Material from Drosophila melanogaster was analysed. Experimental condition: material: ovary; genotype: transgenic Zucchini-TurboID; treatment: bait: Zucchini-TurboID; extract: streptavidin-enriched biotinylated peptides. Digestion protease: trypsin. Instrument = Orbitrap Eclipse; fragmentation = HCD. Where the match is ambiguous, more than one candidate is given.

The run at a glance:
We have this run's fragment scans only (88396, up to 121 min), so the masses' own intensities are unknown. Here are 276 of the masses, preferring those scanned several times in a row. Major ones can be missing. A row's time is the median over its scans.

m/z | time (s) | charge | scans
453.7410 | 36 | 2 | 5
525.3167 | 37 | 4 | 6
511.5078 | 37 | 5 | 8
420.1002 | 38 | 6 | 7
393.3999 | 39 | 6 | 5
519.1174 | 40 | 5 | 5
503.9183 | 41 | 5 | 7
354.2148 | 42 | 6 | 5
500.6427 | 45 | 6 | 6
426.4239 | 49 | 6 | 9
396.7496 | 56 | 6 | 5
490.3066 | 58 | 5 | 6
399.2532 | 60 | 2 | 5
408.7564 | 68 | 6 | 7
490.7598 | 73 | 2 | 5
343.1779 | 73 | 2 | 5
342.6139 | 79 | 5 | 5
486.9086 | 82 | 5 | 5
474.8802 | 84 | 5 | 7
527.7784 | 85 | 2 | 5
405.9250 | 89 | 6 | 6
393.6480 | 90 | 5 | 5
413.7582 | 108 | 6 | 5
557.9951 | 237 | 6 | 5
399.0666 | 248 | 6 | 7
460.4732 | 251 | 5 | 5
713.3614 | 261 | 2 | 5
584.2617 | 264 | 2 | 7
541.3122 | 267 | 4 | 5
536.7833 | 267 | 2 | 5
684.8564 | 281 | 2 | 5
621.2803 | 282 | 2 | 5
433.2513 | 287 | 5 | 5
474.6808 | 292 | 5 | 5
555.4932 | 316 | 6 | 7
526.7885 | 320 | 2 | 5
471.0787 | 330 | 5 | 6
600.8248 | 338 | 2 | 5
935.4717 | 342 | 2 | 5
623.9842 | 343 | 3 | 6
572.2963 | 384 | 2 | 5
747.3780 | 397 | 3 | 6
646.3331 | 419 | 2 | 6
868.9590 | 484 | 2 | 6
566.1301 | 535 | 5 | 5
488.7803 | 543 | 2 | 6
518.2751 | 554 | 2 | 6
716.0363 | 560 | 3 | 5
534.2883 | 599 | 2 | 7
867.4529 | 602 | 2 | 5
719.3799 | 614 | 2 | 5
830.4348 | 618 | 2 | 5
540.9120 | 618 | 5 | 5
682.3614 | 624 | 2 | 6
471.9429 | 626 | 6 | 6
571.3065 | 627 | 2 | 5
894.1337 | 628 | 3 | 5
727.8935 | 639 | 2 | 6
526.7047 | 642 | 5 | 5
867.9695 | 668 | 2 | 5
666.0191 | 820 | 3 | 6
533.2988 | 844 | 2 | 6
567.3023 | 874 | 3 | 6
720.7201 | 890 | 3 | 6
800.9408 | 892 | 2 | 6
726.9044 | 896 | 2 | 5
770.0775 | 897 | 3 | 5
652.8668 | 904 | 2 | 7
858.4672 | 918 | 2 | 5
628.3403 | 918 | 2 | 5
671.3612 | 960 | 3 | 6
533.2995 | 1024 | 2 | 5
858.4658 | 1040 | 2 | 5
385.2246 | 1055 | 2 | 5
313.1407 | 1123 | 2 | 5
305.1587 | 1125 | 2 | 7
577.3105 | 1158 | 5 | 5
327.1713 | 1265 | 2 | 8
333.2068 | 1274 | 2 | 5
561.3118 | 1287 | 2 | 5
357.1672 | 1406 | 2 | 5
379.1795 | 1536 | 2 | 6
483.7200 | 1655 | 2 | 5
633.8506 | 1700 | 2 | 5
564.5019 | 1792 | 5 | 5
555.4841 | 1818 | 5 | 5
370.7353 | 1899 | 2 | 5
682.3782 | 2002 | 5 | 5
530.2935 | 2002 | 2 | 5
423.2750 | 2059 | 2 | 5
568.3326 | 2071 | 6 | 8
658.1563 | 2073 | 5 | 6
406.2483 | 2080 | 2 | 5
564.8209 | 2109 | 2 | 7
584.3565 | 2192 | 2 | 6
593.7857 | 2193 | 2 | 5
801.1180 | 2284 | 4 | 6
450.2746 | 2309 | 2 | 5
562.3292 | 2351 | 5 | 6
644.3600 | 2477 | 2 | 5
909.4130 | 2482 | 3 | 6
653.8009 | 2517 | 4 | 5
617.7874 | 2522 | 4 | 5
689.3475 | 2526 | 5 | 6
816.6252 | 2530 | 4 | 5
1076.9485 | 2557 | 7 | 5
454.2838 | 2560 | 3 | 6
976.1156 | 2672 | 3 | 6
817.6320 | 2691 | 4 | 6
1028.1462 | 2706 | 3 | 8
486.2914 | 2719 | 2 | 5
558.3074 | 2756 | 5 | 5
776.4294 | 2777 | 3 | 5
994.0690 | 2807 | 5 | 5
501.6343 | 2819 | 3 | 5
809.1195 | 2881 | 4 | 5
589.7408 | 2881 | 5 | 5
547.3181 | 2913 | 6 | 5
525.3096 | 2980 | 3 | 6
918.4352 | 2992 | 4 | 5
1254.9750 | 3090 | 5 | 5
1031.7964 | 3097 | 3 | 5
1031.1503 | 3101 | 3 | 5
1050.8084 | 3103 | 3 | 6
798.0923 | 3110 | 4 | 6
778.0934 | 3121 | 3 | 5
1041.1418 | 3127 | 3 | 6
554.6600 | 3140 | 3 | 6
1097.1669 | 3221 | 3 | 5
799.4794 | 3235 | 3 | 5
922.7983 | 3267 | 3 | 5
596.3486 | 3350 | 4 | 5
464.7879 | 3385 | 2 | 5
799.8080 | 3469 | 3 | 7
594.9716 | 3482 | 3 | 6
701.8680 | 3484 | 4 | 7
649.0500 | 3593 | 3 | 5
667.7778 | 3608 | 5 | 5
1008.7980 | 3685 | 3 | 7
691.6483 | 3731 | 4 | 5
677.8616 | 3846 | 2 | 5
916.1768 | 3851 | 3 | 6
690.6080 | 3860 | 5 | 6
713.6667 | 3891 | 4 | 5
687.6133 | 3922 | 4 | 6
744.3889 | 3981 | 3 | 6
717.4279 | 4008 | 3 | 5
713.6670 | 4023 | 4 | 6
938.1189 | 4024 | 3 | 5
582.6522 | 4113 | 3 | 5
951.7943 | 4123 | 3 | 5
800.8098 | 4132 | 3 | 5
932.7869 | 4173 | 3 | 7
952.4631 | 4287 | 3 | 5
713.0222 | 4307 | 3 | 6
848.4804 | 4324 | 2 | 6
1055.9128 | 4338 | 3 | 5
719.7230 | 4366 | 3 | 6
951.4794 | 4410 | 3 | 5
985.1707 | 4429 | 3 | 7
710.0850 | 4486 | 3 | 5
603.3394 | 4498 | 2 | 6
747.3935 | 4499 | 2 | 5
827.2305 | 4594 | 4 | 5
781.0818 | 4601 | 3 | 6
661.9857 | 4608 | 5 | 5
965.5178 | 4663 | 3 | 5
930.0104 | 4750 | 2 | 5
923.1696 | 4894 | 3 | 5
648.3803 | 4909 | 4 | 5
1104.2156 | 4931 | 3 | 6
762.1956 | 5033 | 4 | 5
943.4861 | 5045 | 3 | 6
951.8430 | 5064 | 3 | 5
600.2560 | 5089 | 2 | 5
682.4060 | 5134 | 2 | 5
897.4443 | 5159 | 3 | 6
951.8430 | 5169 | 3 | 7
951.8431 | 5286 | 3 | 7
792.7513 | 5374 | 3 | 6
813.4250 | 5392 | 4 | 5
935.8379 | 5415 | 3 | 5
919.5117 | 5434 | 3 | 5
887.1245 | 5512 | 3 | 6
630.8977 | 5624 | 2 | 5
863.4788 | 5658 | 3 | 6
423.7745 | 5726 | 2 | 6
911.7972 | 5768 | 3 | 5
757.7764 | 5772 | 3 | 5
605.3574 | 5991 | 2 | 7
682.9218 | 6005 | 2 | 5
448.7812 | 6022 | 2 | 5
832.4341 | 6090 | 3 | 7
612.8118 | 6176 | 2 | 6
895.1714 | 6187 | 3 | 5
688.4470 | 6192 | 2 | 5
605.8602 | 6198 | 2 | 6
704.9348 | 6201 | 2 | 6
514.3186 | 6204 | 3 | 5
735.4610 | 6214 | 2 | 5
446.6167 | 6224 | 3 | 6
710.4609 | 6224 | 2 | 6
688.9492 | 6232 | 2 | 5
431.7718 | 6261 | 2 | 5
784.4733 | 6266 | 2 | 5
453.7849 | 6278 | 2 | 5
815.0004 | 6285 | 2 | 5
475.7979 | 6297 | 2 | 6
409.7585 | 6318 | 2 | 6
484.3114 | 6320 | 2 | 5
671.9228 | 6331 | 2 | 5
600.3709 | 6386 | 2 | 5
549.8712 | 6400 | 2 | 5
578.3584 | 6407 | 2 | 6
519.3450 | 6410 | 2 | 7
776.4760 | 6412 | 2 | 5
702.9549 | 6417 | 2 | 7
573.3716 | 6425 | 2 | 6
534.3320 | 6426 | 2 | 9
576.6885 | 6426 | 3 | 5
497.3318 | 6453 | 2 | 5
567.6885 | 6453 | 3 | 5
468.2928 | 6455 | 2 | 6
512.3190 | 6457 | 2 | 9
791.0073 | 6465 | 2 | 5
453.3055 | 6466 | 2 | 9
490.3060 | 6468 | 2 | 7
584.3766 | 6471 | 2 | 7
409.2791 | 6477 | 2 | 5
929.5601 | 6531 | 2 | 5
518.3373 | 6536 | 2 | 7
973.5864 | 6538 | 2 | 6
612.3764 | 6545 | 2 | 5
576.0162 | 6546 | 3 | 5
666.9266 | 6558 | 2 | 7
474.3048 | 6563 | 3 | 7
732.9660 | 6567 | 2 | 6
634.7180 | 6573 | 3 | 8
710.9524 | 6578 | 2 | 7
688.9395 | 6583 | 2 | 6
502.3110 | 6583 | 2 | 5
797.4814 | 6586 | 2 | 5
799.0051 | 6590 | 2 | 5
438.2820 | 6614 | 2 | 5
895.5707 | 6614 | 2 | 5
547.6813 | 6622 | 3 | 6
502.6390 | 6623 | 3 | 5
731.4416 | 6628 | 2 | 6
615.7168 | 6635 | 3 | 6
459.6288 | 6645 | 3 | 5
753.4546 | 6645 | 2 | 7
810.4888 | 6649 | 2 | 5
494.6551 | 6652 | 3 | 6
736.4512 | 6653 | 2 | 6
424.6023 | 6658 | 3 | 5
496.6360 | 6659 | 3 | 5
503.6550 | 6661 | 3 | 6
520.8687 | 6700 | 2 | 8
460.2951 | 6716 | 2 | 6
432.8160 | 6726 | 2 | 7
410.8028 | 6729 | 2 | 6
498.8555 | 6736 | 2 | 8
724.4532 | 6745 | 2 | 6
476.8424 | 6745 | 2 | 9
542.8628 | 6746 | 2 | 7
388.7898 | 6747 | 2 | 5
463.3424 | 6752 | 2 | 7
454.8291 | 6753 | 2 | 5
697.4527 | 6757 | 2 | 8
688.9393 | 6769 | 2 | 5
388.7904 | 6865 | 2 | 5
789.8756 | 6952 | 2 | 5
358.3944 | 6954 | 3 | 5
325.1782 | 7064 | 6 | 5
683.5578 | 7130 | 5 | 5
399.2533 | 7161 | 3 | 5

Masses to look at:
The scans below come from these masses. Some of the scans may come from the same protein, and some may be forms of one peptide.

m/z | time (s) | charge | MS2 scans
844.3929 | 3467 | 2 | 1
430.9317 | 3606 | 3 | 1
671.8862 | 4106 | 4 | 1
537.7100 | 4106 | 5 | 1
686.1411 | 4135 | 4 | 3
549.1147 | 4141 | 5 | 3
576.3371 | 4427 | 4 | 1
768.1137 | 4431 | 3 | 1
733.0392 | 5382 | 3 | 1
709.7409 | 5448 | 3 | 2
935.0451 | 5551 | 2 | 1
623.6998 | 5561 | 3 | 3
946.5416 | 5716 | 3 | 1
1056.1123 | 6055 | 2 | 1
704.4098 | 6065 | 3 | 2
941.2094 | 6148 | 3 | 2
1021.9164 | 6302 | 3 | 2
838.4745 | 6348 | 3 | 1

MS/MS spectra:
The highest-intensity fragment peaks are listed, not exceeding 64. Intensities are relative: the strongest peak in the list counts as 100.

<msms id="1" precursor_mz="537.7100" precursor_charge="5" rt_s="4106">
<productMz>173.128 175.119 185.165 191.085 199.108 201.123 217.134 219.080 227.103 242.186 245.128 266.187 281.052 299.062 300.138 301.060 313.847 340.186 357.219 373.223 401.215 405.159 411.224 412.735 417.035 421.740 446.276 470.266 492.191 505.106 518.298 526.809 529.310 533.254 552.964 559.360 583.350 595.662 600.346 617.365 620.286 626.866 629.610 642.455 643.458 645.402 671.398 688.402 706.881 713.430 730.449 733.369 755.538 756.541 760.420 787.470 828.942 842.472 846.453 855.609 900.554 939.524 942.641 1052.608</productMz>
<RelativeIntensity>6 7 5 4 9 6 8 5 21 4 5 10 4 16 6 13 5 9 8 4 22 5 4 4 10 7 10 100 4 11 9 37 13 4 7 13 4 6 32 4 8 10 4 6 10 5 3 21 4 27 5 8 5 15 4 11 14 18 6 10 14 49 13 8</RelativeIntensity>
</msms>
Annotated peaks:
mz,ion
175.119,y1 +R
401.215,y3 +PE
529.310,y4 +K
600.346,y5 +A
713.430,y6 +I
357.219,y6^2+
842.472,y7 +E
421.740,y7^2+
939.524,y8 +P
470.266,y8^2+
313.847,y8^3+
1052.608,y9 +L
526.809,y9^2+
583.350,y10^2+ +I
626.866,y11^2+ +S
706.881,y12^2+ +C[Carbamidomethyl]
828.942,y14^2+ +PF
552.964,y14^3+
595.662,y15^3+ +K
446.276,b4
559.360,b5 +L
688.402,b6 +E
787.470,b7 +V
900.554,b8 +I
760.420,b13^2+
412.735,y7-H2O^2+
518.298,y9-NH3^2+
173.128,int. SI-CO
199.108,int. PE-CO
201.123,int. SI
217.134,int. PF-CO
227.103,int. PE
242.186,int. IK
245.128,int. PF
340.186,int. LPE
373.223,int. KPF
405.159,int. PFC[Carbamidomethyl]
411.224,int. PEIA
492.191,int. PFC[Carbamidomethyl]S
533.254,int. KPFC[Carbamidomethyl]
Proposed sequence: GIKFLEVIKPFC[Carbamidomethyl]SILPEIAKPER
Assignment confidence: near certain
Protein: DSec61alpha (Sec61alpha, Q8STG9)

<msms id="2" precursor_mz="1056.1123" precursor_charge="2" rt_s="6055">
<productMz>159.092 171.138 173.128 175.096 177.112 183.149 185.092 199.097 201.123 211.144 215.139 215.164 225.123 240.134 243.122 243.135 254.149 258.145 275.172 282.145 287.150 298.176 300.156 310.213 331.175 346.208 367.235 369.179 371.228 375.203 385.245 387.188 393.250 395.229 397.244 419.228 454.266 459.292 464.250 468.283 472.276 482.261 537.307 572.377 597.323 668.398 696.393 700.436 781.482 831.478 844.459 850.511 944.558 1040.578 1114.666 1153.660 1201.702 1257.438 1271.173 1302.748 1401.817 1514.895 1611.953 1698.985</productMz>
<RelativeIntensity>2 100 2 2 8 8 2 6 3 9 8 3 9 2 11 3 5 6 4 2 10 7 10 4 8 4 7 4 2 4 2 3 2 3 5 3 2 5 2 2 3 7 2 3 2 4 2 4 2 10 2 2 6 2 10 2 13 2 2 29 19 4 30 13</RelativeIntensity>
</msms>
Annotated peaks:
mz,ion
275.172,y3 +GAK
346.208,y4 +A
459.292,y5 +L
572.377,y6 +L
700.436,y7 +Q
831.478,y8 +M
944.558,y9 +I
1114.666,y11 +GL
1201.702,y12 +S
1302.748,y13 +T
1401.817,y14 +V
1514.895,y15 +I
1611.953,y16 +P
1698.985,y17 +S
243.135,b2 +EL
300.156,b3 +G
597.323,b6 +ISP
201.123,y2-NH3
258.145,y3-NH3
225.123,b2-H2O
282.145,b3-H2O
395.229,b4-H2O
482.261,b5-H2O
215.139,a2
183.149,int. PI-CO
185.092,int. SP
211.144,int. PI
298.176,int. ISP
310.213,int. PIV
371.228,int. LGIS
397.244,int. SPIV
Proposed sequence: ELGISPIVTSGLIMQLLAGAK
Assignment confidence: near certain
Protein: DSec61alpha (Sec61alpha, Q8STG9)

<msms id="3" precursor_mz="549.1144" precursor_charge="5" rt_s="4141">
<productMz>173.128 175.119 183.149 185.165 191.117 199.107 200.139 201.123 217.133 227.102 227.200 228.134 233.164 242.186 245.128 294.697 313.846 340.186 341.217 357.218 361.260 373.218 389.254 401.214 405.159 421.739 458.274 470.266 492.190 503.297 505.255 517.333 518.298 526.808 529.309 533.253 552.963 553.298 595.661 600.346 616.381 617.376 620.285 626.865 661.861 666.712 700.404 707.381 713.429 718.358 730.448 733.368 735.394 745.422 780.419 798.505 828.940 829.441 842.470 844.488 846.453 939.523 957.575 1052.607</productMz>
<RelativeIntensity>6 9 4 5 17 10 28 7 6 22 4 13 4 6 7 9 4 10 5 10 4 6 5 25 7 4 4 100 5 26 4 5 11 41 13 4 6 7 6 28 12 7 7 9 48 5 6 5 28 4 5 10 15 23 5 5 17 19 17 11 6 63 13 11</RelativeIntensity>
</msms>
Compared with scan 1, this peptide measures about 57.02 Da heavier. Recurring here: scan 1's y8^2+, y8^3+, y9, y9^2+, y11^2+, y14^2+, y14^3+ and y15^3+. Moved by the same mass: that scan's b4 to 503.297, b5 to 616.381, b6 to 745.422, b7 to 844.488, b8 to 957.575.
Annotated peaks:
mz,ion
175.119,y1 +R
401.214,y3 +PE
529.309,y4 +K
600.346,y5 +A
713.429,y6 +I
357.218,y6^2+
842.470,y7 +E
421.739,y7^2+
939.523,y8 +P
470.266,y8^2+
313.846,y8^3+
1052.607,y9 +L
526.808,y9^2+
626.865,y11^2+ +SI
780.419,y13^2+ +FC[Carbamidomethyl]
828.940,y14^2+ +P
552.963,y14^3+
595.661,y15^3+ +K
228.134,b2 +[Carbamidomethyl]-GI
503.297,b4 +KF
616.381,b5 +L
745.422,b6 +E
373.218,b6^2+
844.488,b7 +V
957.575,b8 +I
518.298,y9-NH3^2+
200.139,a2
173.128,int. SI-CO
199.107,int. PE-CO
201.123,int. SI
217.133,int. PF-CO
227.102,int. PE
242.186,int. IK
245.128,int. PF
340.186,int. LPE
389.254,int. IKF
405.159,int. PFC[Carbamidomethyl]
492.190,int. PFC[Carbamidomethyl]S
533.253,int. KPFC[Carbamidomethyl]
718.358,int. PFC[Carbamidomethyl]SIL
553.298,y14^3+ M+1
829.441,y14^2+ M+1
Proposed sequence: [Carbamidomethyl]-GIKFLEVIKPFC[Carbamidomethyl]SILPEIAKPER
Assignment confidence: likely
Protein: DSec61alpha (Sec61alpha, Q8STG9), if the peptide is right

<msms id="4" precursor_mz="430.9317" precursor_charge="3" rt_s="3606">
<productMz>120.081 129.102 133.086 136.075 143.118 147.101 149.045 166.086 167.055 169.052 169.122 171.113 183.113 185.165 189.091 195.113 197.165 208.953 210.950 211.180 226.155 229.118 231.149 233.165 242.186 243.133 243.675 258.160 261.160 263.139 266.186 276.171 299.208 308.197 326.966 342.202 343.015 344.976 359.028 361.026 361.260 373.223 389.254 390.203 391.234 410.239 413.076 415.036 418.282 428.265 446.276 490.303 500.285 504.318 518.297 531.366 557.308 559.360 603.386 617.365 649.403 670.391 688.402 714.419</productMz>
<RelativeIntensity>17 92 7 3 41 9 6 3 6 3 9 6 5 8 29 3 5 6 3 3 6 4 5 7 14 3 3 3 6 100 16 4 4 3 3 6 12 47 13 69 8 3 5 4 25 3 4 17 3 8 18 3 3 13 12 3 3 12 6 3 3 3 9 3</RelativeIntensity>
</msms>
Compared with scan 1, the neutral mass is about 1393.74 Da lighter. The peaks in common include scan 1's b4, b5 and b6.
Annotated peaks:
mz,ion
166.086,y1 +F
263.139,y2 +P
391.234,y3 +K
504.318,y4 +I
603.386,y5 +V
171.113,b2 +GI
299.208,b3 +K
446.276,b4 +F
559.360,b5 +L
688.402,b6 +E
373.223,y3-H2O
714.419,y6-H2O
428.265,b4-H2O
670.391,b6-H2O
143.118,a2
418.282,a4
531.366,a5
342.202,int. LEV
389.254,int. IKF
390.203,int. FLE
518.297,int. KFLE
120.081,immonium F
Proposed sequence: GIKFLEVIKPF
Assignment confidence: near certain
Protein: DSec61alpha (Sec61alpha, Q8STG9)

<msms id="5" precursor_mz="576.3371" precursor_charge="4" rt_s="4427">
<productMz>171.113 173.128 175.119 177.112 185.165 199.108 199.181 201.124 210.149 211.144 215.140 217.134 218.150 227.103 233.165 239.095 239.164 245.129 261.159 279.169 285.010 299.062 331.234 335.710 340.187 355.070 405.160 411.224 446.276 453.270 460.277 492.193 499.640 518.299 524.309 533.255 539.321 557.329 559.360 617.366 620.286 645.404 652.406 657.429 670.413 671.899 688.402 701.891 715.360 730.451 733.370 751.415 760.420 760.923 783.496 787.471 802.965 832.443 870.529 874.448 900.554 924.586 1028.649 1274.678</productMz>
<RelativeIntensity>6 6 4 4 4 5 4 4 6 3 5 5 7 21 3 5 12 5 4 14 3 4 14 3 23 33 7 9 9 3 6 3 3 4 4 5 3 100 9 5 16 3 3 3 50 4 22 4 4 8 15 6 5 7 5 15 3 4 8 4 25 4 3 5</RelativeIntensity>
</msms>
Against scan 1, this peptide measures about 382.19 Da lighter. The peaks in common include scan 1's b4, b5, b6, b7, b8 and b13^2+. Moved by the same mass, divided by the ion's charge: scan 1's y5 to 218.150 (y2 here), y6 to 331.234 (y3 here), y7 to 460.277 (y4 here), y8 to 557.329 (y5 here), y8^2+ to 279.169 (y5^2+ here).
Annotated peaks:
mz,ion
218.150,y2 +AK
331.234,y3 +I
460.277,y4 +E
557.329,y5 +P
279.169,y5^2+
670.413,y6 +L
335.710,y6^2+
783.496,y7 +I
870.529,y8 +S
1274.678,y11 +PFC[Carbamidomethyl]
701.891,y12^2+ +K
171.113,b2 +GI
446.276,b4 +KF
559.360,b5 +L
688.402,b6 +E
787.471,b7 +V
900.554,b8 +I
1028.649,b9 +K
760.420,b13^2+
201.124,y2-NH3
539.321,y5-H2O
652.406,y6-H2O
751.415,b13-H2O^2+
199.108,int. PE-CO
211.144,int. LP
217.134,int. PF-CO
227.103,int. PE
233.165,int. FL-CO
245.129,int. PF
261.159,int. FL
340.187,int. LPE
405.160,int. PFC[Carbamidomethyl]
411.224,int. PEIA
453.270,int. ILPE
492.193,int. PFC[Carbamidomethyl]S
518.299,int. KFLE
533.255,int. KPFC[Carbamidomethyl]
760.923,b13^2+ M+1
Proposed sequence: GIKFLEVIKPFC[Carbamidomethyl]SILPEIAK
Assignment confidence: near certain
Protein: DSec61alpha (Sec61alpha, Q8STG9)

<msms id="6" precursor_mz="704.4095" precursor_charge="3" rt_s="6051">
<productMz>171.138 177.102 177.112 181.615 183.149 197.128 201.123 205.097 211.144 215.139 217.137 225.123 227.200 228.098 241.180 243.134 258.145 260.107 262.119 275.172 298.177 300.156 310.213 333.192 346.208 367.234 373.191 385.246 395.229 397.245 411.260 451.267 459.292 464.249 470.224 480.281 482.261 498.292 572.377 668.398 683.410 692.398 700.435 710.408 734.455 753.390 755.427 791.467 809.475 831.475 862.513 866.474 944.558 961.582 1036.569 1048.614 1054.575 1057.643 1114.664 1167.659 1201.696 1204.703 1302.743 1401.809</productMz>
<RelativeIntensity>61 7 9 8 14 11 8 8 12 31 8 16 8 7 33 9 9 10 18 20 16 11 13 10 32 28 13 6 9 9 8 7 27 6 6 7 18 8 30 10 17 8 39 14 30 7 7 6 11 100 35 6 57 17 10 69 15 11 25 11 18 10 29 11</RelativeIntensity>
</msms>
Same neutral mass as scan 2, at another charge and at about the same time. The peaks in common include that scan's y6, y7, y8, y9, y11, y12, y13 and y14.
Annotated peaks:
mz,ion
275.172,y3 +GAK
346.208,y4 +A
459.292,y5 +L
572.377,y6 +L
700.435,y7 +Q
831.475,y8 +M
944.558,y9 +I
1057.643,y10 +L
1114.664,y11 +G
1201.696,y12 +S
1302.743,y13 +T
1401.809,y14 +V
243.134,b2 +EL
300.156,b3 +G
710.408,b7
809.475,b8 +V
1054.575,b11 +TSG
1167.659,b12 +L
201.123,y2-NH3
258.145,y3-NH3
683.410,y7-NH3
225.123,b2-H2O
395.229,b4-H2O
482.261,b5-H2O
692.398,b7-H2O
791.467,b8-H2O
1036.569,b11-H2O
215.139,a2
183.149,int. PI-CO
211.144,int. PI
260.107,int. MQ
298.177,int. ISP
310.213,int. PIV
373.191,int. IMQ
397.245,int. SPIV
411.260,int. ISPI
498.292,int. PIVTS
Proposed sequence: ELGISPIVTSGLIMQLLAGAK
Assignment confidence: near certain
Protein: DSec61alpha (Sec61alpha, Q8STG9)

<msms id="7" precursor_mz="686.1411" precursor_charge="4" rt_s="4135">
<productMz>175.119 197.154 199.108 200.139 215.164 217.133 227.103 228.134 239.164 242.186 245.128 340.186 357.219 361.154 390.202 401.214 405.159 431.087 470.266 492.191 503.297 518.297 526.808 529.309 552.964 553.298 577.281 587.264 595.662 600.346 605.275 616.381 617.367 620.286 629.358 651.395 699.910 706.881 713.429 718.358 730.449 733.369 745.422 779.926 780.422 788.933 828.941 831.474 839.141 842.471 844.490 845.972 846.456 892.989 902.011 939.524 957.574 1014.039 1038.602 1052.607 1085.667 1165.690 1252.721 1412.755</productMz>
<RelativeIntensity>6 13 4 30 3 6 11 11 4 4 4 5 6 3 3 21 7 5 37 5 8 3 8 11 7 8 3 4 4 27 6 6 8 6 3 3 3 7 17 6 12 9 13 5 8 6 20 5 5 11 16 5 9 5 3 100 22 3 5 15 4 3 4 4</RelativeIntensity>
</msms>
Compared with scan 1, the neutral mass is about 57.02 Da heavier. Recurring here: that scan's y8, y8^2+, y9, y9^2+, y12^2+, y14^2+, y14^3+ and y15^3+. Moved by the same mass: scan 1's b4 to 503.297, b5 to 616.381, b6 to 745.422, b7 to 844.490, b8 to 957.574.
Annotated peaks:
mz,ion
175.119,y1 +R
401.214,y3 +PE
529.309,y4 +K
600.346,y5 +A
713.429,y6 +I
357.219,y6^2+
842.471,y7 +E
939.524,y8 +P
470.266,y8^2+
1052.607,y9 +L
526.808,y9^2+
1165.690,y10 +I
1252.721,y11 +S
1412.755,y12 +C[Carbamidomethyl]
706.881,y12^2+
780.422,y13^2+ +F
828.941,y14^2+ +P
552.964,y14^3+
892.989,y15^2+ +K
595.662,y15^3+
629.358,y21^4+
228.134,b2 +[Carbamidomethyl]-GI
503.297,b4 +KF
616.381,b5 +L
745.422,b6 +E
844.490,b7 +V
957.574,b8 +I
1085.667,b9 +K
788.933,b13^2+
902.011,b15^2+ +IL
518.297,y9-NH3^2+
779.926,b13-H2O^2+
200.139,a2
199.108,int. PE-CO
217.133,int. PF-CO
227.103,int. PE
242.186,int. IK
245.128,int. PF
340.186,int. LPE
361.154,int. C[Carbamidomethyl]SI
390.202,int. FLE
405.159,int. PFC[Carbamidomethyl]
492.191,int. PFC[Carbamidomethyl]S
605.275,int. PFC[Carbamidomethyl]SI
718.358,int. PFC[Carbamidomethyl]SIL
553.298,y14^3+ M+1
Proposed sequence: [Carbamidomethyl]-GIKFLEVIKPFC[Carbamidomethyl]SILPEIAKPER
Assignment confidence: likely
Protein: DSec61alpha (Sec61alpha, Q8STG9), if the peptide is right

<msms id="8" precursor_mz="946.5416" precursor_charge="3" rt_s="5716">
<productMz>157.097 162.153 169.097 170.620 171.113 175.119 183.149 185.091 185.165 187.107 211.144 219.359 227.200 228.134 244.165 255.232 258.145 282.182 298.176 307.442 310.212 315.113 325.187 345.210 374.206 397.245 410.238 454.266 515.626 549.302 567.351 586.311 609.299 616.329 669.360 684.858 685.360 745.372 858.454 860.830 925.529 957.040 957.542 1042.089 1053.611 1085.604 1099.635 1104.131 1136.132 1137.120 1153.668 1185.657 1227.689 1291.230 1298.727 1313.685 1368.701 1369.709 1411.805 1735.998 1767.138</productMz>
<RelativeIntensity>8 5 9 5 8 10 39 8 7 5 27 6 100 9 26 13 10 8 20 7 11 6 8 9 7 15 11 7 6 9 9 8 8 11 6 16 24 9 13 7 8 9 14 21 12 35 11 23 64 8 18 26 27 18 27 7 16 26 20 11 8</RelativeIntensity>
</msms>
Annotated peaks:
mz,ion
244.165,y2 +PK
345.210,y3 +T
616.329,y6 +VGD
745.372,y7 +E
858.454,y8 +I
1099.635,y10 +KI
1227.689,y12 +GA
1298.727,y13 +A
1411.805,y14 +L
957.040,y18^2+
1042.089,y20^2+ +GL
1085.604,y21^2+ +S
1136.132,y22^2+ +T
860.830,y25^3+ +PIV
171.113,b2 +GI
258.145,b3 +S
567.351,b6 +PIV
925.529,b10
1185.657,b12 +IM[Oxidation]
1735.998,y17-CH4SO
1053.611,y21-CH4SO^2+
1104.131,y22-CH4SO^2+
298.176,int. ISP
310.212,int. PIV
397.245,int. SPIV
957.542,y18^2+ M+1
Proposed sequence: GISPIVTSGLIM[Oxidation]QLLAGAKIIEVGDTPK
Assignment confidence: near certain
Protein: DSec61alpha (Sec61alpha, Q8STG9)

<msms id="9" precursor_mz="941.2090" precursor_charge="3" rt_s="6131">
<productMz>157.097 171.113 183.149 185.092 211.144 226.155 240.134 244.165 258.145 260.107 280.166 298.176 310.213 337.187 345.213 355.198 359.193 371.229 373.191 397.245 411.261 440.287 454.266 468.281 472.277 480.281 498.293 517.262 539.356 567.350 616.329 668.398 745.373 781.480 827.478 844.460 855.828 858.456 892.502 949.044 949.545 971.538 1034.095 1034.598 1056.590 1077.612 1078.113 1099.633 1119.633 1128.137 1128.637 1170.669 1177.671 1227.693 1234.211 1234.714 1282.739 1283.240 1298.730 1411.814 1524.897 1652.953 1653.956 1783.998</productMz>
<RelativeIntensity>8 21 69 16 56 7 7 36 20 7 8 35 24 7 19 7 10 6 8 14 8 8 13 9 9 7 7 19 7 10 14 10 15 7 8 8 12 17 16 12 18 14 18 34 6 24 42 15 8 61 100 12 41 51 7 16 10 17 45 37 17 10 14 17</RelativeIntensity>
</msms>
Against scan 8, the neutral mass is about 16.00 Da lighter. Recurring here: that scan's y3, y6, y7, y8, y10, y12, y13 and y14. Shifted by that mass, divided by the ion's charge: scan 8's y18^2+ to 949.044, y20^2+ to 1034.095, y21^2+ to 1077.612, y22^2+ to 1128.137.
Annotated peaks:
mz,ion
244.165,y2 +PK
345.213,y3 +T
517.262,y5 +GD
616.329,y6 +V
745.373,y7 +E
373.191,y7^2+
858.456,y8 +I
971.538,y9 +I
1099.633,y10 +K
1170.669,y11 +A
1227.693,y12 +G
1298.730,y13 +A
1411.814,y14 +L
1524.897,y15 +L
1652.953,y16 +Q
1783.998,y17 +M
892.502,y17^2+
949.044,y18^2+ +I
1034.095,y20^2+ +GL
1077.612,y21^2+ +S
1128.137,y22^2+ +T
1177.671,y23^2+ +V
1234.211,y24^2+ +I
1282.739,y25^2+ +P
171.113,b2 +GI
258.145,b3 +S
355.198,b4 +P
468.281,b5 +I
567.350,b6 +V
668.398,b7 +T
226.155,y2-H2O
1119.633,y22-NH3^2+
240.134,b3-H2O
337.187,b4-H2O
440.287,a5
539.356,a6
157.097,int. VG
183.149,int. PI-CO
185.092,int. SP
211.144,int. PI
260.107,int. MQ
280.166,int. ISP-H2O
298.176,int. ISP
310.213,int. PIV
359.193,int. TSGL
371.229,int. SGLI
397.245,int. SPIV
411.261,int. ISPI
498.293,int. PIVTS
949.545,y18^2+ M+1
1034.598,y20^2+ M+1
1078.113,y21^2+ M+1
1128.637,y22^2+ M+1
1234.714,y24^2+ M+1
1283.240,y25^2+ M+1
1653.956,y16 M+1
Proposed sequence: GISPIVTSGLIMQLLAGAKIIEVGDTPK
Assignment confidence: near certain
Protein: DSec61alpha (Sec61alpha, Q8STG9)

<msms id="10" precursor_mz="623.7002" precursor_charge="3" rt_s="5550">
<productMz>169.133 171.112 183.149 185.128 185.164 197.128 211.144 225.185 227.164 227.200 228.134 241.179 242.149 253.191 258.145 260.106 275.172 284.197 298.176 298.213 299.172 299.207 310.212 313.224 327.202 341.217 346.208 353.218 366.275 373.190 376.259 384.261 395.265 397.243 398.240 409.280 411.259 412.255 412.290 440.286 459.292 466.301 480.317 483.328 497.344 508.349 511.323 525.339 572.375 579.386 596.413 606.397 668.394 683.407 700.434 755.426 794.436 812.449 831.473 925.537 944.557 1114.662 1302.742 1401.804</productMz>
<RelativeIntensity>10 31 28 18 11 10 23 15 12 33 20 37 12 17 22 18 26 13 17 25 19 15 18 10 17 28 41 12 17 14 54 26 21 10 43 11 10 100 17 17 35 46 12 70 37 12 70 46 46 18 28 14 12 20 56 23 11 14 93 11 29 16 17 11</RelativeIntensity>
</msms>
Compared with scan 6, the neutral mass is about 242.13 Da lighter. The peaks in common include that scan's y5, y6, y7, y8, y9, y11, y13 and y14. Shifted by that mass: scan 6's b11 to 812.449 (b9 here), b12 to 925.537 (b10 here).
Annotated peaks:
mz,ion
275.172,y3 +GAK
346.208,y4 +A
459.292,y5 +L
572.375,y6 +L
700.434,y7 +Q
831.473,y8 +M
944.557,y9 +I
1114.662,y11 +GL
1302.742,y13 +TS
1401.804,y14 +V
171.112,b2 +GI
258.145,b3 +S
668.394,b7
755.426,b8 +S
812.449,b9 +G
925.537,b10 +L
683.407,y7-NH3
794.436,b9-H2O
242.149,int. LAG
284.197,int. GLI
298.176,int. ISP
298.213,int. LLA
310.212,int. PIV
373.190,int. IMQ
397.243,int. SPIV
411.259,int. ISPI
Proposed sequence: GISPIVTSGLIMQLLAGAK
Assignment confidence: near certain
Protein: DSec61alpha (Sec61alpha, Q8STG9)

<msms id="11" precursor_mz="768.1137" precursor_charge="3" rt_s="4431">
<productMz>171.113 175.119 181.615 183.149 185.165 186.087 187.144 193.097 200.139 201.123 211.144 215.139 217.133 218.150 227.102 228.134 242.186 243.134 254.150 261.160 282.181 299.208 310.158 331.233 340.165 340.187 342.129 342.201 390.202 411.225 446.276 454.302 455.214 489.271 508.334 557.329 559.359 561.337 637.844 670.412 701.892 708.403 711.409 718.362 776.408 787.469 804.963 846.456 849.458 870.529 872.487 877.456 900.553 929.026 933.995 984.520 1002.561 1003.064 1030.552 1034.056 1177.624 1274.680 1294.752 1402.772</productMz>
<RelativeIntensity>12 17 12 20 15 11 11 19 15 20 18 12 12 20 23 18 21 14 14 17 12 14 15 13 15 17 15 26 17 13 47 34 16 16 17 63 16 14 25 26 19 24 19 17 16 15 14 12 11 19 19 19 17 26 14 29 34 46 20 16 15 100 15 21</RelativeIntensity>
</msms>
The same neutral mass as scan 5, at another charge and at about the same time. Recurring here: that scan's b8, y2, y3, y5, y6, y8, y11 and y12^2+.
Annotated peaks:
mz,ion
218.150,y2 +AK
331.233,y3 +I
557.329,y5 +PE
670.412,y6 +L
870.529,y8 +SI
1030.552,y9 +C[Carbamidomethyl]
1177.624,y10 +F
1274.680,y11 +P
637.844,y11^2+
1402.772,y12 +K
701.892,y12^2+
872.487,y15^2+ +EVI
929.026,y16^2+ +L
1002.561,y17^2+ +F
711.409,y18^3+ +K
171.113,b2 +GI
299.208,b3 +K
446.276,b4 +F
559.359,b5 +L
787.469,b7 +EV
900.553,b8 +I
200.139,y2-H2O
201.123,y2-NH3
282.181,b3-NH3
183.149,int. LP-CO
211.144,int. LP
215.139,int. LE-CO
227.102,int. PE
242.186,int. IK
243.134,int. LE
261.160,int. FL
340.187,int. LPE
342.201,int. LEV
390.202,int. FLE
411.225,int. PEIA
489.271,int. FLEV
718.362,int. PFC[Carbamidomethyl]SIL
1003.064,y17^2+ M+1
Proposed sequence: GIKFLEVIKPFC[Carbamidomethyl]SILPEIAK
Assignment confidence: near certain
Protein: DSec61alpha (Sec61alpha, Q8STG9)

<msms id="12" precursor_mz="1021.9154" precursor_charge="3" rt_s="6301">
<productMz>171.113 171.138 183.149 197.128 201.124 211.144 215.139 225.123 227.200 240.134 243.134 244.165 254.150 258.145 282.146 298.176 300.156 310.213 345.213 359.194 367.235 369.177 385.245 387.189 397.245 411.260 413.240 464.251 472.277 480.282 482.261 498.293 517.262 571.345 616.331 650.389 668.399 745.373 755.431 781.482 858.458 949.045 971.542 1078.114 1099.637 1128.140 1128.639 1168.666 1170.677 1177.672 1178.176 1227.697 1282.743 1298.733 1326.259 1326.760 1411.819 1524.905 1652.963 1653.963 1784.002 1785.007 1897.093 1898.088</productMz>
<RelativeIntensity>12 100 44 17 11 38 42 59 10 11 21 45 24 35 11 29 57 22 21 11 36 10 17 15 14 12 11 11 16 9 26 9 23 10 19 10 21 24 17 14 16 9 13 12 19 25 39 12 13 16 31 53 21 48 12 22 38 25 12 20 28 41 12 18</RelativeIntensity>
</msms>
Relative to scan 9, the neutral mass is about 242.12 Da heavier. Recurring here: that scan's y14, y15, y16, y17, y18^2+, y22^2+, y23^2+ and y25^2+. Shifted by that mass: scan 9's b2 to 413.240 (b4 here).
Annotated peaks:
mz,ion
244.165,y2 +PK
345.213,y3 +T
517.262,y5 +GD
616.331,y6 +V
745.373,y7 +E
858.458,y8 +I
971.542,y9 +I
1099.637,y10 +K
1170.677,y11 +A
1227.697,y12 +G
1298.733,y13 +A
1411.819,y14 +L
1524.905,y15 +L
1652.963,y16 +Q
1784.002,y17 +M
1897.093,y18 +I
949.045,y18^2+
1128.140,y22^2+
1177.672,y23^2+ +V
1282.743,y25^2+ +PI
1326.259,y26^2+ +S
243.134,b2 +EL
300.156,b3 +G
413.240,b4 +I
1168.666,y23-H2O^2+
225.123,b2-H2O
282.146,b3-H2O
482.261,b5-H2O
215.139,a2
385.245,a4
171.113,int. LG
183.149,int. PI-CO
201.124,int. IS
211.144,int. PI
240.134,int. GIS-H2O
258.145,int. GIS
298.176,int. ISP
310.213,int. PIV
359.194,int. TSGL
397.245,int. SPIV
411.260,int. ISPI
498.293,int. PIVTS
1128.639,y22^2+ M+1
1178.176,y23^2+ M+1
1326.760,y26^2+ M+1
1653.963,y16 M+1
1785.007,y17 M+1
1898.088,y18 M+1
Proposed sequence: ELGISPIVTSGLIMQLLAGAKIIEVGDTPK
Assignment confidence: near certain
Protein: DSec61alpha (Sec61alpha, Q8STG9)

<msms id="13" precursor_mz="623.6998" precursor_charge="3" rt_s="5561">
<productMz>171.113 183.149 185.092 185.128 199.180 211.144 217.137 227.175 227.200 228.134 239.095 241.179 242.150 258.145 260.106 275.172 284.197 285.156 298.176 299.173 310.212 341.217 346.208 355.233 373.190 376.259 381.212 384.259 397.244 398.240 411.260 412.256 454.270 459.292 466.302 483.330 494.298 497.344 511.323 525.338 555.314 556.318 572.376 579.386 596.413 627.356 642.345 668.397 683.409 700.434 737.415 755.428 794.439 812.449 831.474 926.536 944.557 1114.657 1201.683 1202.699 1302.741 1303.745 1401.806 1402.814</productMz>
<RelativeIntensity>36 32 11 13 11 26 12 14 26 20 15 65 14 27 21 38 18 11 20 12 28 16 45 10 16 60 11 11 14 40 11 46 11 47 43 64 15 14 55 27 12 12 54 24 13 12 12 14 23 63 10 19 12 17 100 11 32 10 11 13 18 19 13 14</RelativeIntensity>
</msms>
Same precursor as scan 10 and at about the same time. Shared peaks include scan 10's y5, y6, y7, y8, y9, y11, y13 and y14.
Annotated peaks:
mz,ion
275.172,y3 +GAK
346.208,y4 +A
459.292,y5 +L
572.376,y6 +L
700.434,y7 +Q
831.474,y8 +M
944.557,y9 +I
1114.657,y11 +GL
1302.741,y13 +TS
1401.806,y14 +V
171.113,b2 +GI
258.145,b3 +S
668.397,b7
755.428,b8 +S
812.449,b9 +G
683.409,y7-NH3
737.415,b8-H2O
794.439,b9-H2O
242.150,int. LAG
284.197,int. GLI
298.176,int. ISP
310.212,int. PIV
355.233,int. QLL
373.190,int. IMQ
397.244,int. SPIV
411.260,int. ISPI
555.314,int. PIVTSG
1303.745,y13 M+1
1402.814,y14 M+1
Proposed sequence: GISPIVTSGLIMQLLAGAK
Assignment confidence: near certain
Protein: DSec61alpha (Sec61alpha, Q8STG9)

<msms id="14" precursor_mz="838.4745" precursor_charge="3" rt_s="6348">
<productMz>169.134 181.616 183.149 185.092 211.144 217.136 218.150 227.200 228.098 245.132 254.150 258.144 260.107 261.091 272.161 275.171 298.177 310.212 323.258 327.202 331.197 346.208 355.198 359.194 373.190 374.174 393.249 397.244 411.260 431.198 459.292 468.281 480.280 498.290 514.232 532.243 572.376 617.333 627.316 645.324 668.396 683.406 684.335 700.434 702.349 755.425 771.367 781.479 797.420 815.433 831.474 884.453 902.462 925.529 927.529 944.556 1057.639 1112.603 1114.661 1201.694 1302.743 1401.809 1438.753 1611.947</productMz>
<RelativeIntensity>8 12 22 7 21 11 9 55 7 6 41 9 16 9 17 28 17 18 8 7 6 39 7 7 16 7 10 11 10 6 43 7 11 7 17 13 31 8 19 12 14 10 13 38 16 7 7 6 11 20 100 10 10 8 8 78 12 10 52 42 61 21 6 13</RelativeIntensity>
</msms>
Compared with scan 2, the neutral mass is about 402.19 Da heavier. Shared peaks include that scan's y7, y8, y9, y11, y12, y13, y14 and y16. Moved by the same mass: scan 2's b2 to 645.324 (b6 here), b3 to 702.349 (b7 here).
Annotated peaks:
mz,ion
218.150,y2 +AK
275.171,y3 +G
346.208,y4 +A
459.292,y5 +L
572.376,y6 +L
700.434,y7 +Q
831.474,y8 +M
944.556,y9 +I
1057.639,y10 +L
1114.661,y11 +G
1201.694,y12 +S
1302.743,y13 +T
1401.809,y14 +V
1611.947,y16 +PI
272.161,b3 +GTL
532.243,b5 +ME
645.324,b6 +L
702.349,b7 +G
815.433,b8 +I
902.462,b9 +S
1112.603,b11 +PI
258.144,y3-NH3
683.406,y7-NH3
927.529,y9-NH3
254.150,b3-H2O
514.232,b5-H2O
627.316,b6-H2O
684.335,b7-H2O
797.420,b8-H2O
884.453,b9-H2O
1438.753,b15-H2O
617.333,a6
183.149,int. PI-CO
185.092,int. SP
211.144,int. PI
217.136,int. LM-CO
245.132,int. LM
260.107,int. MQ
261.091,int. ME
298.177,int. ISP
310.212,int. PIV
355.198,int. GISP
359.194,int. TSGL
373.190,int. IMQ
374.174,int. LME
397.244,int. SPIV
411.260,int. ISPI
431.198,int. MELG
498.290,int. PIVTS
Proposed sequence: GTLMELGISPIVTSGLIMQLLAGAK
Assignment confidence: near certain
Protein: DSec61alpha (Sec61alpha, Q8STG9)

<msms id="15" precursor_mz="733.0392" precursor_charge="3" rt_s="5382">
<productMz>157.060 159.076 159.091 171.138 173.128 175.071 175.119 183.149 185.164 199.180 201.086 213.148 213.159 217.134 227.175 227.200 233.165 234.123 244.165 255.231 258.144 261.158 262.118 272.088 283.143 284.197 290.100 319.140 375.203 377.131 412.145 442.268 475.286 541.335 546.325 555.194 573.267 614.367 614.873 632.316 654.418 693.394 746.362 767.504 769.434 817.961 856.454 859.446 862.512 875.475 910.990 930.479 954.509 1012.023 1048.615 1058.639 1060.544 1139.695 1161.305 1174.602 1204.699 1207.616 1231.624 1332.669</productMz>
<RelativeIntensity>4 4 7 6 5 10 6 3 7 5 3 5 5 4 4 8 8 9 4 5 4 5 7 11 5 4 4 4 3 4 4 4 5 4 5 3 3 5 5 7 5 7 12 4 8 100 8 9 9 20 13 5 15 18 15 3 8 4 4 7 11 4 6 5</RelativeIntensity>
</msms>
Annotated peaks:
mz,ion
175.119,y1 +R
614.367,y10^2+
769.434,y12^2+ +FY
817.961,y13^2+ +P
875.475,y14^2+ +D
910.990,y15^2+ +A
954.509,y16^2+ +S
1012.023,y17^2+ +D
175.071,b2 +SS
290.100,b3 +D
377.131,b4 +S
157.060,b2-H2O
272.088,b3-H2O
159.076,int. SA
185.164,int. VI-CO
199.180,int. IL-CO
213.159,int. VI
227.175,int. IL
159.091,immonium W
614.873,y10^2+ M+1
Proposed sequence: SSDSADPFYWIRVILASNR
Assignment confidence: very likely
Protein: DSec61alpha (Sec61alpha, Q8STG9)
Probable co-eluting peptide: FIATDVWGTFGFYFASLQK/3 at m/z 733.37, with b2 261.158, y4 475.286, y5 546.325, y6 693.394, y7 856.454, y9 1060.544, y10 1207.616

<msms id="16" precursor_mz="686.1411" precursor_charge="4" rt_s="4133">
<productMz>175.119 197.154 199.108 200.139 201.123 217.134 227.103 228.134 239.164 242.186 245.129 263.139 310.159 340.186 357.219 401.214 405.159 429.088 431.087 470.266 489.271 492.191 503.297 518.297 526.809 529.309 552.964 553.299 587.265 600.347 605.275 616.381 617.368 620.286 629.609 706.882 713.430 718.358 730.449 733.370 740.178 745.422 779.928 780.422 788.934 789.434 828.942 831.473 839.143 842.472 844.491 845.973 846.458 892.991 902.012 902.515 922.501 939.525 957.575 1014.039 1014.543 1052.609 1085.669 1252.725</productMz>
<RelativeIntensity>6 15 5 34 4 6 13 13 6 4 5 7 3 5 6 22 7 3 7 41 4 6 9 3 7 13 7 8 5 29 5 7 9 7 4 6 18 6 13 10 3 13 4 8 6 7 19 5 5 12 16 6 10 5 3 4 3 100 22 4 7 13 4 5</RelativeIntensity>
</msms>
Against scan 1, this peptide measures about 57.02 Da heavier. The peaks in common include scan 1's y7, y8, y8^2+, y9, y9^2+, y12^2+, y14^2+ and y14^3+. Shifted by that mass: that scan's b4 to 503.297, b5 to 616.381, b6 to 745.422, b7 to 844.491, b8 to 957.575.
Annotated peaks:
mz,ion
175.119,y1 +R
401.214,y3 +PE
529.309,y4 +K
600.347,y5 +A
713.430,y6 +I
357.219,y6^2+
842.472,y7 +E
939.525,y8 +P
470.266,y8^2+
1052.609,y9 +L
526.809,y9^2+
1252.725,y11 +SI
706.882,y12^2+ +C[Carbamidomethyl]
780.422,y13^2+ +F
828.942,y14^2+ +P
552.964,y14^3+
892.991,y15^2+ +K
228.134,b2 +[Carbamidomethyl]-GI
503.297,b4 +KF
616.381,b5 +L
745.422,b6 +E
844.491,b7 +V
957.575,b8 +I
1085.669,b9 +K
788.934,b13^2+
902.012,b15^2+ +IL
922.501,y8-NH3
518.297,y9-NH3^2+
779.928,b13-H2O^2+
200.139,a2
199.108,int. PE-CO
201.123,int. SI
217.134,int. PF-CO
227.103,int. PE
242.186,int. IK
245.129,int. PF
340.186,int. LPE
405.159,int. PFC[Carbamidomethyl]
489.271,int. FLEV
492.191,int. PFC[Carbamidomethyl]S
605.275,int. PFC[Carbamidomethyl]SI
718.358,int. PFC[Carbamidomethyl]SIL
553.299,y14^3+ M+1
789.434,b13^2+ M+1
902.515,b15^2+ M+1
Proposed sequence: [Carbamidomethyl]-GIKFLEVIKPFC[Carbamidomethyl]SILPEIAKPER
Assignment confidence: likely
Protein: DSec61alpha (Sec61alpha, Q8STG9), if the peptide is right

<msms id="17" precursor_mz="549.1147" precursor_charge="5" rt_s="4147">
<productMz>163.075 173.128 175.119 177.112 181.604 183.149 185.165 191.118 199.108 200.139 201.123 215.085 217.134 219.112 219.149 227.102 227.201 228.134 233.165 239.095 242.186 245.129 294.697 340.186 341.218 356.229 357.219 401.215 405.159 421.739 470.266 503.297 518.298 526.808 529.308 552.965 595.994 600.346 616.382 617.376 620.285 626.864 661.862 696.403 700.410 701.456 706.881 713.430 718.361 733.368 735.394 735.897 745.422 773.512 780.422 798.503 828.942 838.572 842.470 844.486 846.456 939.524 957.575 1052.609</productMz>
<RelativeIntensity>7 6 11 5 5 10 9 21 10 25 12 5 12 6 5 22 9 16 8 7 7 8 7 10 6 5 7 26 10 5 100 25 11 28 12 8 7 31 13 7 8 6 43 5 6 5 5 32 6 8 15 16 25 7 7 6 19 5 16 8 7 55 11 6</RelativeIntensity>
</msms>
Relative to scan 1, this peptide measures about 57.02 Da heavier. Shared peaks include that scan's y8, y8^2+, y9, y9^2+, y11^2+, y12^2+, y14^2+ and y14^3+. Moved by the same mass: that scan's b4 to 503.297, b5 to 616.382, b6 to 745.422, b7 to 844.486, b8 to 957.575.
Annotated peaks:
mz,ion
175.119,y1 +R
401.215,y3 +PE
529.308,y4 +K
600.346,y5 +A
713.430,y6 +I
357.219,y6^2+
842.470,y7 +E
421.739,y7^2+
939.524,y8 +P
470.266,y8^2+
1052.609,y9 +L
526.808,y9^2+
626.864,y11^2+ +SI
706.881,y12^2+ +C[Carbamidomethyl]
780.422,y13^2+ +F
828.942,y14^2+ +P
552.965,y14^3+
228.134,b2 +[Carbamidomethyl]-GI
356.229,b3 +K
503.297,b4 +F
616.382,b5 +L
745.422,b6 +E
844.486,b7 +V
957.575,b8 +I
696.403,y6-NH3
518.298,y9-NH3^2+
200.139,a2
173.128,int. SI-CO
199.108,int. PE-CO
201.123,int. SI
217.134,int. PF-CO
227.102,int. PE
242.186,int. IK
245.129,int. PF
340.186,int. LPE
405.159,int. PFC[Carbamidomethyl]
718.361,int. PFC[Carbamidomethyl]SIL
Proposed sequence: [Carbamidomethyl]-GIKFLEVIKPFC[Carbamidomethyl]SILPEIAKPER
Assignment confidence: likely
Protein: DSec61alpha (Sec61alpha, Q8STG9), if the peptide is right

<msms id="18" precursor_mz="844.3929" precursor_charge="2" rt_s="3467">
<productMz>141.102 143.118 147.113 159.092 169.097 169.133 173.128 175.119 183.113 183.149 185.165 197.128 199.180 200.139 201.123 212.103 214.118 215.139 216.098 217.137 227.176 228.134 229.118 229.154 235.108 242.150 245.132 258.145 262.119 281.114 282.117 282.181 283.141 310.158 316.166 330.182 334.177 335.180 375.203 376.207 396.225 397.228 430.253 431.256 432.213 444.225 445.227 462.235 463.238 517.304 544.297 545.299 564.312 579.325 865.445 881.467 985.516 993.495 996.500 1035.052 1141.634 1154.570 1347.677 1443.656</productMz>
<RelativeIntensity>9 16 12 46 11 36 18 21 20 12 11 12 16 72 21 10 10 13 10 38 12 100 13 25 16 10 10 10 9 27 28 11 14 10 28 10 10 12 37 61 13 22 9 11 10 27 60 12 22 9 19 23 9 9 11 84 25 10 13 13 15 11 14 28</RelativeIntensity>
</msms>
Annotated peaks:
mz,ion
175.119,y1 +R
881.467,y6
996.500,y7 +D
1154.570,y9 +SA
1443.656,y12 +SSD
245.132,b2 +IM
217.137,a2
159.092,immonium W
Proposed sequence: IMSSDSADPFYWIR
Assignment confidence: likely
Protein: DSec61alpha (Sec61alpha, Q8STG9), if the peptide is right

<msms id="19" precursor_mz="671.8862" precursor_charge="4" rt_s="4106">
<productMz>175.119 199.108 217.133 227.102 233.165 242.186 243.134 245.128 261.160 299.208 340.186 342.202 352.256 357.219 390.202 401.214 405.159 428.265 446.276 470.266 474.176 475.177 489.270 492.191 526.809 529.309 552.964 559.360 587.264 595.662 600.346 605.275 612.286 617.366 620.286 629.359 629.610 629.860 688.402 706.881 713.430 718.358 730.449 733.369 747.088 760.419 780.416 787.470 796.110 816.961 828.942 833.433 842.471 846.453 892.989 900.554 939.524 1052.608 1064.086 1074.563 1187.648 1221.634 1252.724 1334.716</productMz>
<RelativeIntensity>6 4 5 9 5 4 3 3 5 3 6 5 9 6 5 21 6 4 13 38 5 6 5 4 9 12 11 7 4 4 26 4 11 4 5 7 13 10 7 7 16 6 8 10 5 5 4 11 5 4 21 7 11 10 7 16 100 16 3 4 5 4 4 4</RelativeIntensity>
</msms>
The same neutral mass as scan 1, at another charge and at about the same time. Recurring here: scan 1's y8, y8^2+, y9, y9^2+, y12^2+, y14^2+, y14^3+ and y15^3+.
Annotated peaks:
mz,ion
175.119,y1 +R
401.214,y3 +PE
529.309,y4 +K
600.346,y5 +A
713.430,y6 +I
357.219,y6^2+
842.471,y7 +E
939.524,y8 +P
470.266,y8^2+
1052.608,y9 +L
526.809,y9^2+
1252.724,y11 +SI
706.881,y12^2+ +C[Carbamidomethyl]
780.416,y13^2+ +F
828.942,y14^2+ +P
552.964,y14^3+
892.989,y15^2+ +K
595.662,y15^3+
747.088,y19^3+
796.110,y20^3+ +F
629.359,y21^4+ +K
299.208,b3 +GIK
446.276,b4 +F
559.360,b5 +L
688.402,b6 +E
787.470,b7 +V
900.554,b8 +I
760.419,b13^2+
816.961,b14^2+ +I
428.265,b4-H2O
199.108,int. PE-CO
217.133,int. PF-CO
227.102,int. PE
233.165,int. FL-CO
242.186,int. IK
243.134,int. LE
245.128,int. PF
261.160,int. FL
340.186,int. LPE
342.202,int. LEV
390.202,int. FLE
405.159,int. PFC[Carbamidomethyl]
489.270,int. FLEV
492.191,int. PFC[Carbamidomethyl]S
605.275,int. PFC[Carbamidomethyl]SI
718.358,int. PFC[Carbamidomethyl]SIL
629.610,y21^4+ M+1
629.860,y21^4+ M+2
Proposed sequence: GIKFLEVIKPFC[Carbamidomethyl]SILPEIAKPER
Assignment confidence: near certain
Protein: DSec61alpha (Sec61alpha, Q8STG9)

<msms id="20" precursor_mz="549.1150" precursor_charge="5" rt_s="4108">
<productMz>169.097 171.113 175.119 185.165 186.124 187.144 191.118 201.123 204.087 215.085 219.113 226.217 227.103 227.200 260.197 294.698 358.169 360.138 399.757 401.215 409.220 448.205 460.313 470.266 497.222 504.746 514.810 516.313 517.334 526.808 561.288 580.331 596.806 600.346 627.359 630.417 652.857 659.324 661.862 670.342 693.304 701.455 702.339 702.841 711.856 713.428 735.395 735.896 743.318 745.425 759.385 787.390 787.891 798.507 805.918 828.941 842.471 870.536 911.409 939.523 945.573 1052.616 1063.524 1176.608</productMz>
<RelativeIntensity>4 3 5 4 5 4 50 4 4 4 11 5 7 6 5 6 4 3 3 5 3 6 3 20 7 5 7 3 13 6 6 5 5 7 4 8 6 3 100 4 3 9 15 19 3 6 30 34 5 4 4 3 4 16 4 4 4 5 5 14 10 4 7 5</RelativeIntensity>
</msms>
Annotated peaks:
mz,ion
175.119,y1 +R
401.215,y3 +PE
600.346,y5 +AK
713.428,y6 +I
842.471,y7 +E
939.523,y8 +P
470.266,y8^2+
1052.616,y9 +L
526.808,y9^2+
828.941,y14^2+
171.113,b2 +GI
745.425,b6
Proposed sequence: GIK[Carbamidomethyl]FLEVIKPFC[Carbamidomethyl]SILPEIAKPER
Assignment confidence: long shot
Could also be: [Carbamidomethyl]-GIKFLEVIKPFC[Carbamidomethyl]SILPEIAKPER - long shot
The fragments leave the site open.
Protein: DSec61alpha (Sec61alpha, Q8STG9), if the peptide is right

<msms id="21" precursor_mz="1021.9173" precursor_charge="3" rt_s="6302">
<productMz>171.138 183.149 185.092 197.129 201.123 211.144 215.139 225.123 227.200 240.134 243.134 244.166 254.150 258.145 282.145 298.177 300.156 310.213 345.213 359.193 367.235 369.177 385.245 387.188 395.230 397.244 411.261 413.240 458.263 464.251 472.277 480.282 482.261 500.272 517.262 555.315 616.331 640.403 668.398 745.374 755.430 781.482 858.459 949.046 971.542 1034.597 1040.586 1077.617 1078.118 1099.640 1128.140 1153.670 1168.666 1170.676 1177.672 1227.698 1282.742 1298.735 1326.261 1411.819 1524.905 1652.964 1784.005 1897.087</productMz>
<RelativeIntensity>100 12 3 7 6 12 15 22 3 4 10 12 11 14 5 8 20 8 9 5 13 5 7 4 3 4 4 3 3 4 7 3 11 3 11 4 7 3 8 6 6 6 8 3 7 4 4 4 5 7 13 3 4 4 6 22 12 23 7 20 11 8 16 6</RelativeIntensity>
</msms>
Same precursor as scan 12 and at about the same time. Shared peaks include that scan's y16, y17, y18, y18^2+, y22^2+, y23^2+, y25^2+ and y26^2+.
Annotated peaks:
mz,ion
244.166,y2 +PK
345.213,y3 +T
517.262,y5 +GD
616.331,y6 +V
745.374,y7 +E
858.459,y8 +I
971.542,y9 +I
1099.640,y10 +K
1170.676,y11 +A
1227.698,y12 +G
1298.735,y13 +A
1411.819,y14 +L
1524.905,y15 +L
1652.964,y16 +Q
1784.005,y17 +M
1897.087,y18 +I
949.046,y18^2+
1077.617,y21^2+ +SGL
1128.140,y22^2+ +T
1177.672,y23^2+ +V
1282.742,y25^2+ +PI
1326.261,y26^2+ +S
243.134,b2 +EL
300.156,b3 +G
413.240,b4 +I
500.272,b5 +S
1168.666,y23-H2O^2+
225.123,b2-H2O
282.145,b3-H2O
395.230,b4-H2O
482.261,b5-H2O
215.139,a2
385.245,a4
472.277,a5
183.149,int. PI-CO
185.092,int. SP
201.123,int. IS
211.144,int. PI
240.134,int. GIS-H2O
258.145,int. GIS
298.177,int. ISP
310.213,int. PIV
359.193,int. TSGL
397.244,int. SPIV
411.261,int. ISPI
555.315,int. PIVTSG
1078.118,y21^2+ M+1
Proposed sequence: ELGISPIVTSGLIMQLLAGAKIIEVGDTPK
Assignment confidence: near certain
Protein: DSec61alpha (Sec61alpha, Q8STG9)

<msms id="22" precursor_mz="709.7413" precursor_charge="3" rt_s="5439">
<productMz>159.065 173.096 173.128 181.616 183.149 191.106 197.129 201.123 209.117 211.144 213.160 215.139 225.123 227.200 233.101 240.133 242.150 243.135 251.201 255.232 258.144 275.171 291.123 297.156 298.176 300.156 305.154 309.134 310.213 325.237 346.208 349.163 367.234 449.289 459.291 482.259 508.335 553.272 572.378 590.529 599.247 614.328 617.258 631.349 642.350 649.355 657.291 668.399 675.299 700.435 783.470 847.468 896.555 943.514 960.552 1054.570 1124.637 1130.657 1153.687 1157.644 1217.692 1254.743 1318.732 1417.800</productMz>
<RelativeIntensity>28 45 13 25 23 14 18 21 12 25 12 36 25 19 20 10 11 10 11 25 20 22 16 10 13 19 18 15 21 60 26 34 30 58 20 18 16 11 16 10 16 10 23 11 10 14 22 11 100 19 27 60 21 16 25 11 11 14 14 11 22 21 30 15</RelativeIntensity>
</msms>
Against scan 2, the neutral mass is about 15.99 Da heavier. The peaks in common include that scan's b2, b3, y3, y4, y5, y6 and y7. Shifted by that mass: scan 2's y8 to 847.468, y9 to 960.552, y11 to 1130.657, y12 to 1217.692, y13 to 1318.732.
Annotated peaks:
mz,ion
275.171,y3 +GAK
346.208,y4 +A
459.291,y5 +L
572.378,y6 +L
700.435,y7 +Q
847.468,y8 +M[Oxidation]
960.552,y9 +I
1130.657,y11 +GL
1217.692,y12 +S
1318.732,y13 +T
1417.800,y14 +V
243.135,b2 +EL
300.156,b3 +G
1054.570,b11
201.123,y2-NH3
258.144,y3-NH3
783.470,y8-CH4SO
896.555,y9-CH4SO
943.514,y9-NH3
1153.687,y12-CH4SO
1254.743,y13-CH4SO
225.123,b2-H2O
482.259,b5-H2O
215.139,a2
242.150,int. LAG
298.176,int. ISP
310.213,int. PIV
Proposed sequence: ELGISPIVTSGLIM[Oxidation]QLLAGAK
Assignment confidence: near certain
Protein: DSec61alpha (Sec61alpha, Q8STG9)

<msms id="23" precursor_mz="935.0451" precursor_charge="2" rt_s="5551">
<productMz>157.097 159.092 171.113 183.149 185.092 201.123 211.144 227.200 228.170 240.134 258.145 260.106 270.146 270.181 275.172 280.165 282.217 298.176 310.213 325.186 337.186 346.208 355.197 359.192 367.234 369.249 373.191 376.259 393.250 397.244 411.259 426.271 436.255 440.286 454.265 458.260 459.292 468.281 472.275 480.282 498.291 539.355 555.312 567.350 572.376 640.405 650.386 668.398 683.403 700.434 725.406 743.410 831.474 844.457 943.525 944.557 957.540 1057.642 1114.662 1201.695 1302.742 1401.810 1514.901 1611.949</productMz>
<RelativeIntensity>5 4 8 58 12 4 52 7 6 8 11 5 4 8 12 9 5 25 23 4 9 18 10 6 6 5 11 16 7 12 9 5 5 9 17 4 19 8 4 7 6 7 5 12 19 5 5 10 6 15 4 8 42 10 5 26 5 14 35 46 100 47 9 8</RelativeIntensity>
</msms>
Same neutral mass as scan 13, in a different charge state and at about the same time. Recurring here: that scan's y5, y6, y7, y8, y9, y11, y13 and y14.
Annotated peaks:
mz,ion
275.172,y3 +GAK
346.208,y4 +A
459.292,y5 +L
572.376,y6 +L
700.434,y7 +Q
831.474,y8 +M
944.557,y9 +I
1057.642,y10 +L
1114.662,y11 +G
1201.695,y12 +S
1302.742,y13 +T
1401.810,y14 +V
1514.901,y15 +I
1611.949,y16 +P
171.113,b2 +GI
258.145,b3 +S
355.197,b4 +P
468.281,b5 +I
567.350,b6 +V
668.398,b7 +T
201.123,y2-NH3
683.403,y7-NH3
240.134,b3-H2O
337.186,b4-H2O
650.386,b7-H2O
440.286,a5
539.355,a6
640.405,a7
157.097,int. SP-CO
183.149,int. PI-CO
185.092,int. SP
211.144,int. PI
260.106,int. MQ
280.165,int. ISP-H2O
298.176,int. ISP
310.213,int. PIV
359.192,int. TSGL
373.191,int. IMQ
397.244,int. SPIV
411.259,int. ISPI
426.271,int. QLLA
498.291,int. PIVTS
555.312,int. PIVTSG
Proposed sequence: GISPIVTSGLIMQLLAGAK
Assignment confidence: near certain
Protein: DSec61alpha (Sec61alpha, Q8STG9)

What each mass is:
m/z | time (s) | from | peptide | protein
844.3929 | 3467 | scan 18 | IMSSDSADPFYWIR (uncertain) | Sec61alpha, if the peptide is right
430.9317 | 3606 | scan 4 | GIKFLEVIKPF | Sec61alpha
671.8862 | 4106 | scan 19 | GIKFLEVIKPFC[Carbamidomethyl]SILPEIAKPER | Sec61alpha
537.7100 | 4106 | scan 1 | GIKFLEVIKPFC[Carbamidomethyl]SILPEIAKPER | Sec61alpha
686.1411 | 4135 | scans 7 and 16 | [Carbamidomethyl]-GIKFLEVIKPFC[Carbamidomethyl]SILPEIAKPER (uncertain) | Sec61alpha, if the peptide is right
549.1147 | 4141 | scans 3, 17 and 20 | [Carbamidomethyl]-GIKFLEVIKPFC[Carbamidomethyl]SILPEIAKPER (uncertain) | Sec61alpha, if the peptide is right
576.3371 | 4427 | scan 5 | GIKFLEVIKPFC[Carbamidomethyl]SILPEIAK | Sec61alpha
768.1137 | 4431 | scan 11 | GIKFLEVIKPFC[Carbamidomethyl]SILPEIAK | Sec61alpha
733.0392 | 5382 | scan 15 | SSDSADPFYWIRVILASNR | Sec61alpha
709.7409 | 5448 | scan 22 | ELGISPIVTSGLIM[Oxidation]QLLAGAK | Sec61alpha
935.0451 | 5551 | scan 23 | GISPIVTSGLIMQLLAGAK | Sec61alpha
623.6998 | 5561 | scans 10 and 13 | GISPIVTSGLIMQLLAGAK | Sec61alpha
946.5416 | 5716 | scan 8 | GISPIVTSGLIM[Oxidation]QLLAGAKIIEVGDTPK | Sec61alpha
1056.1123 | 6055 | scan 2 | ELGISPIVTSGLIMQLLAGAK | Sec61alpha
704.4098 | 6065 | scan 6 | ELGISPIVTSGLIMQLLAGAK | Sec61alpha
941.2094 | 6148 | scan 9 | GISPIVTSGLIMQLLAGAKIIEVGDTPK | Sec61alpha
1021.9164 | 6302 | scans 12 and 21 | ELGISPIVTSGLIMQLLAGAKIIEVGDTPK | Sec61alpha
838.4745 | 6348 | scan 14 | GTLMELGISPIVTSGLIMQLLAGAK | Sec61alpha

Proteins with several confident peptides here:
- Scans 1, 2, 4, 5, 6, 8, 9, 10, 11, 12, 13, 14, 15, 19, 21, 22 and 23: 9 peptides of DSec61alpha (Sec61alpha, Q8STG9). These scans cover residues 2-24 and 55-107 of its 476 residues. Scans 3, 7, 16, 17, 18 and 20 may belong here too.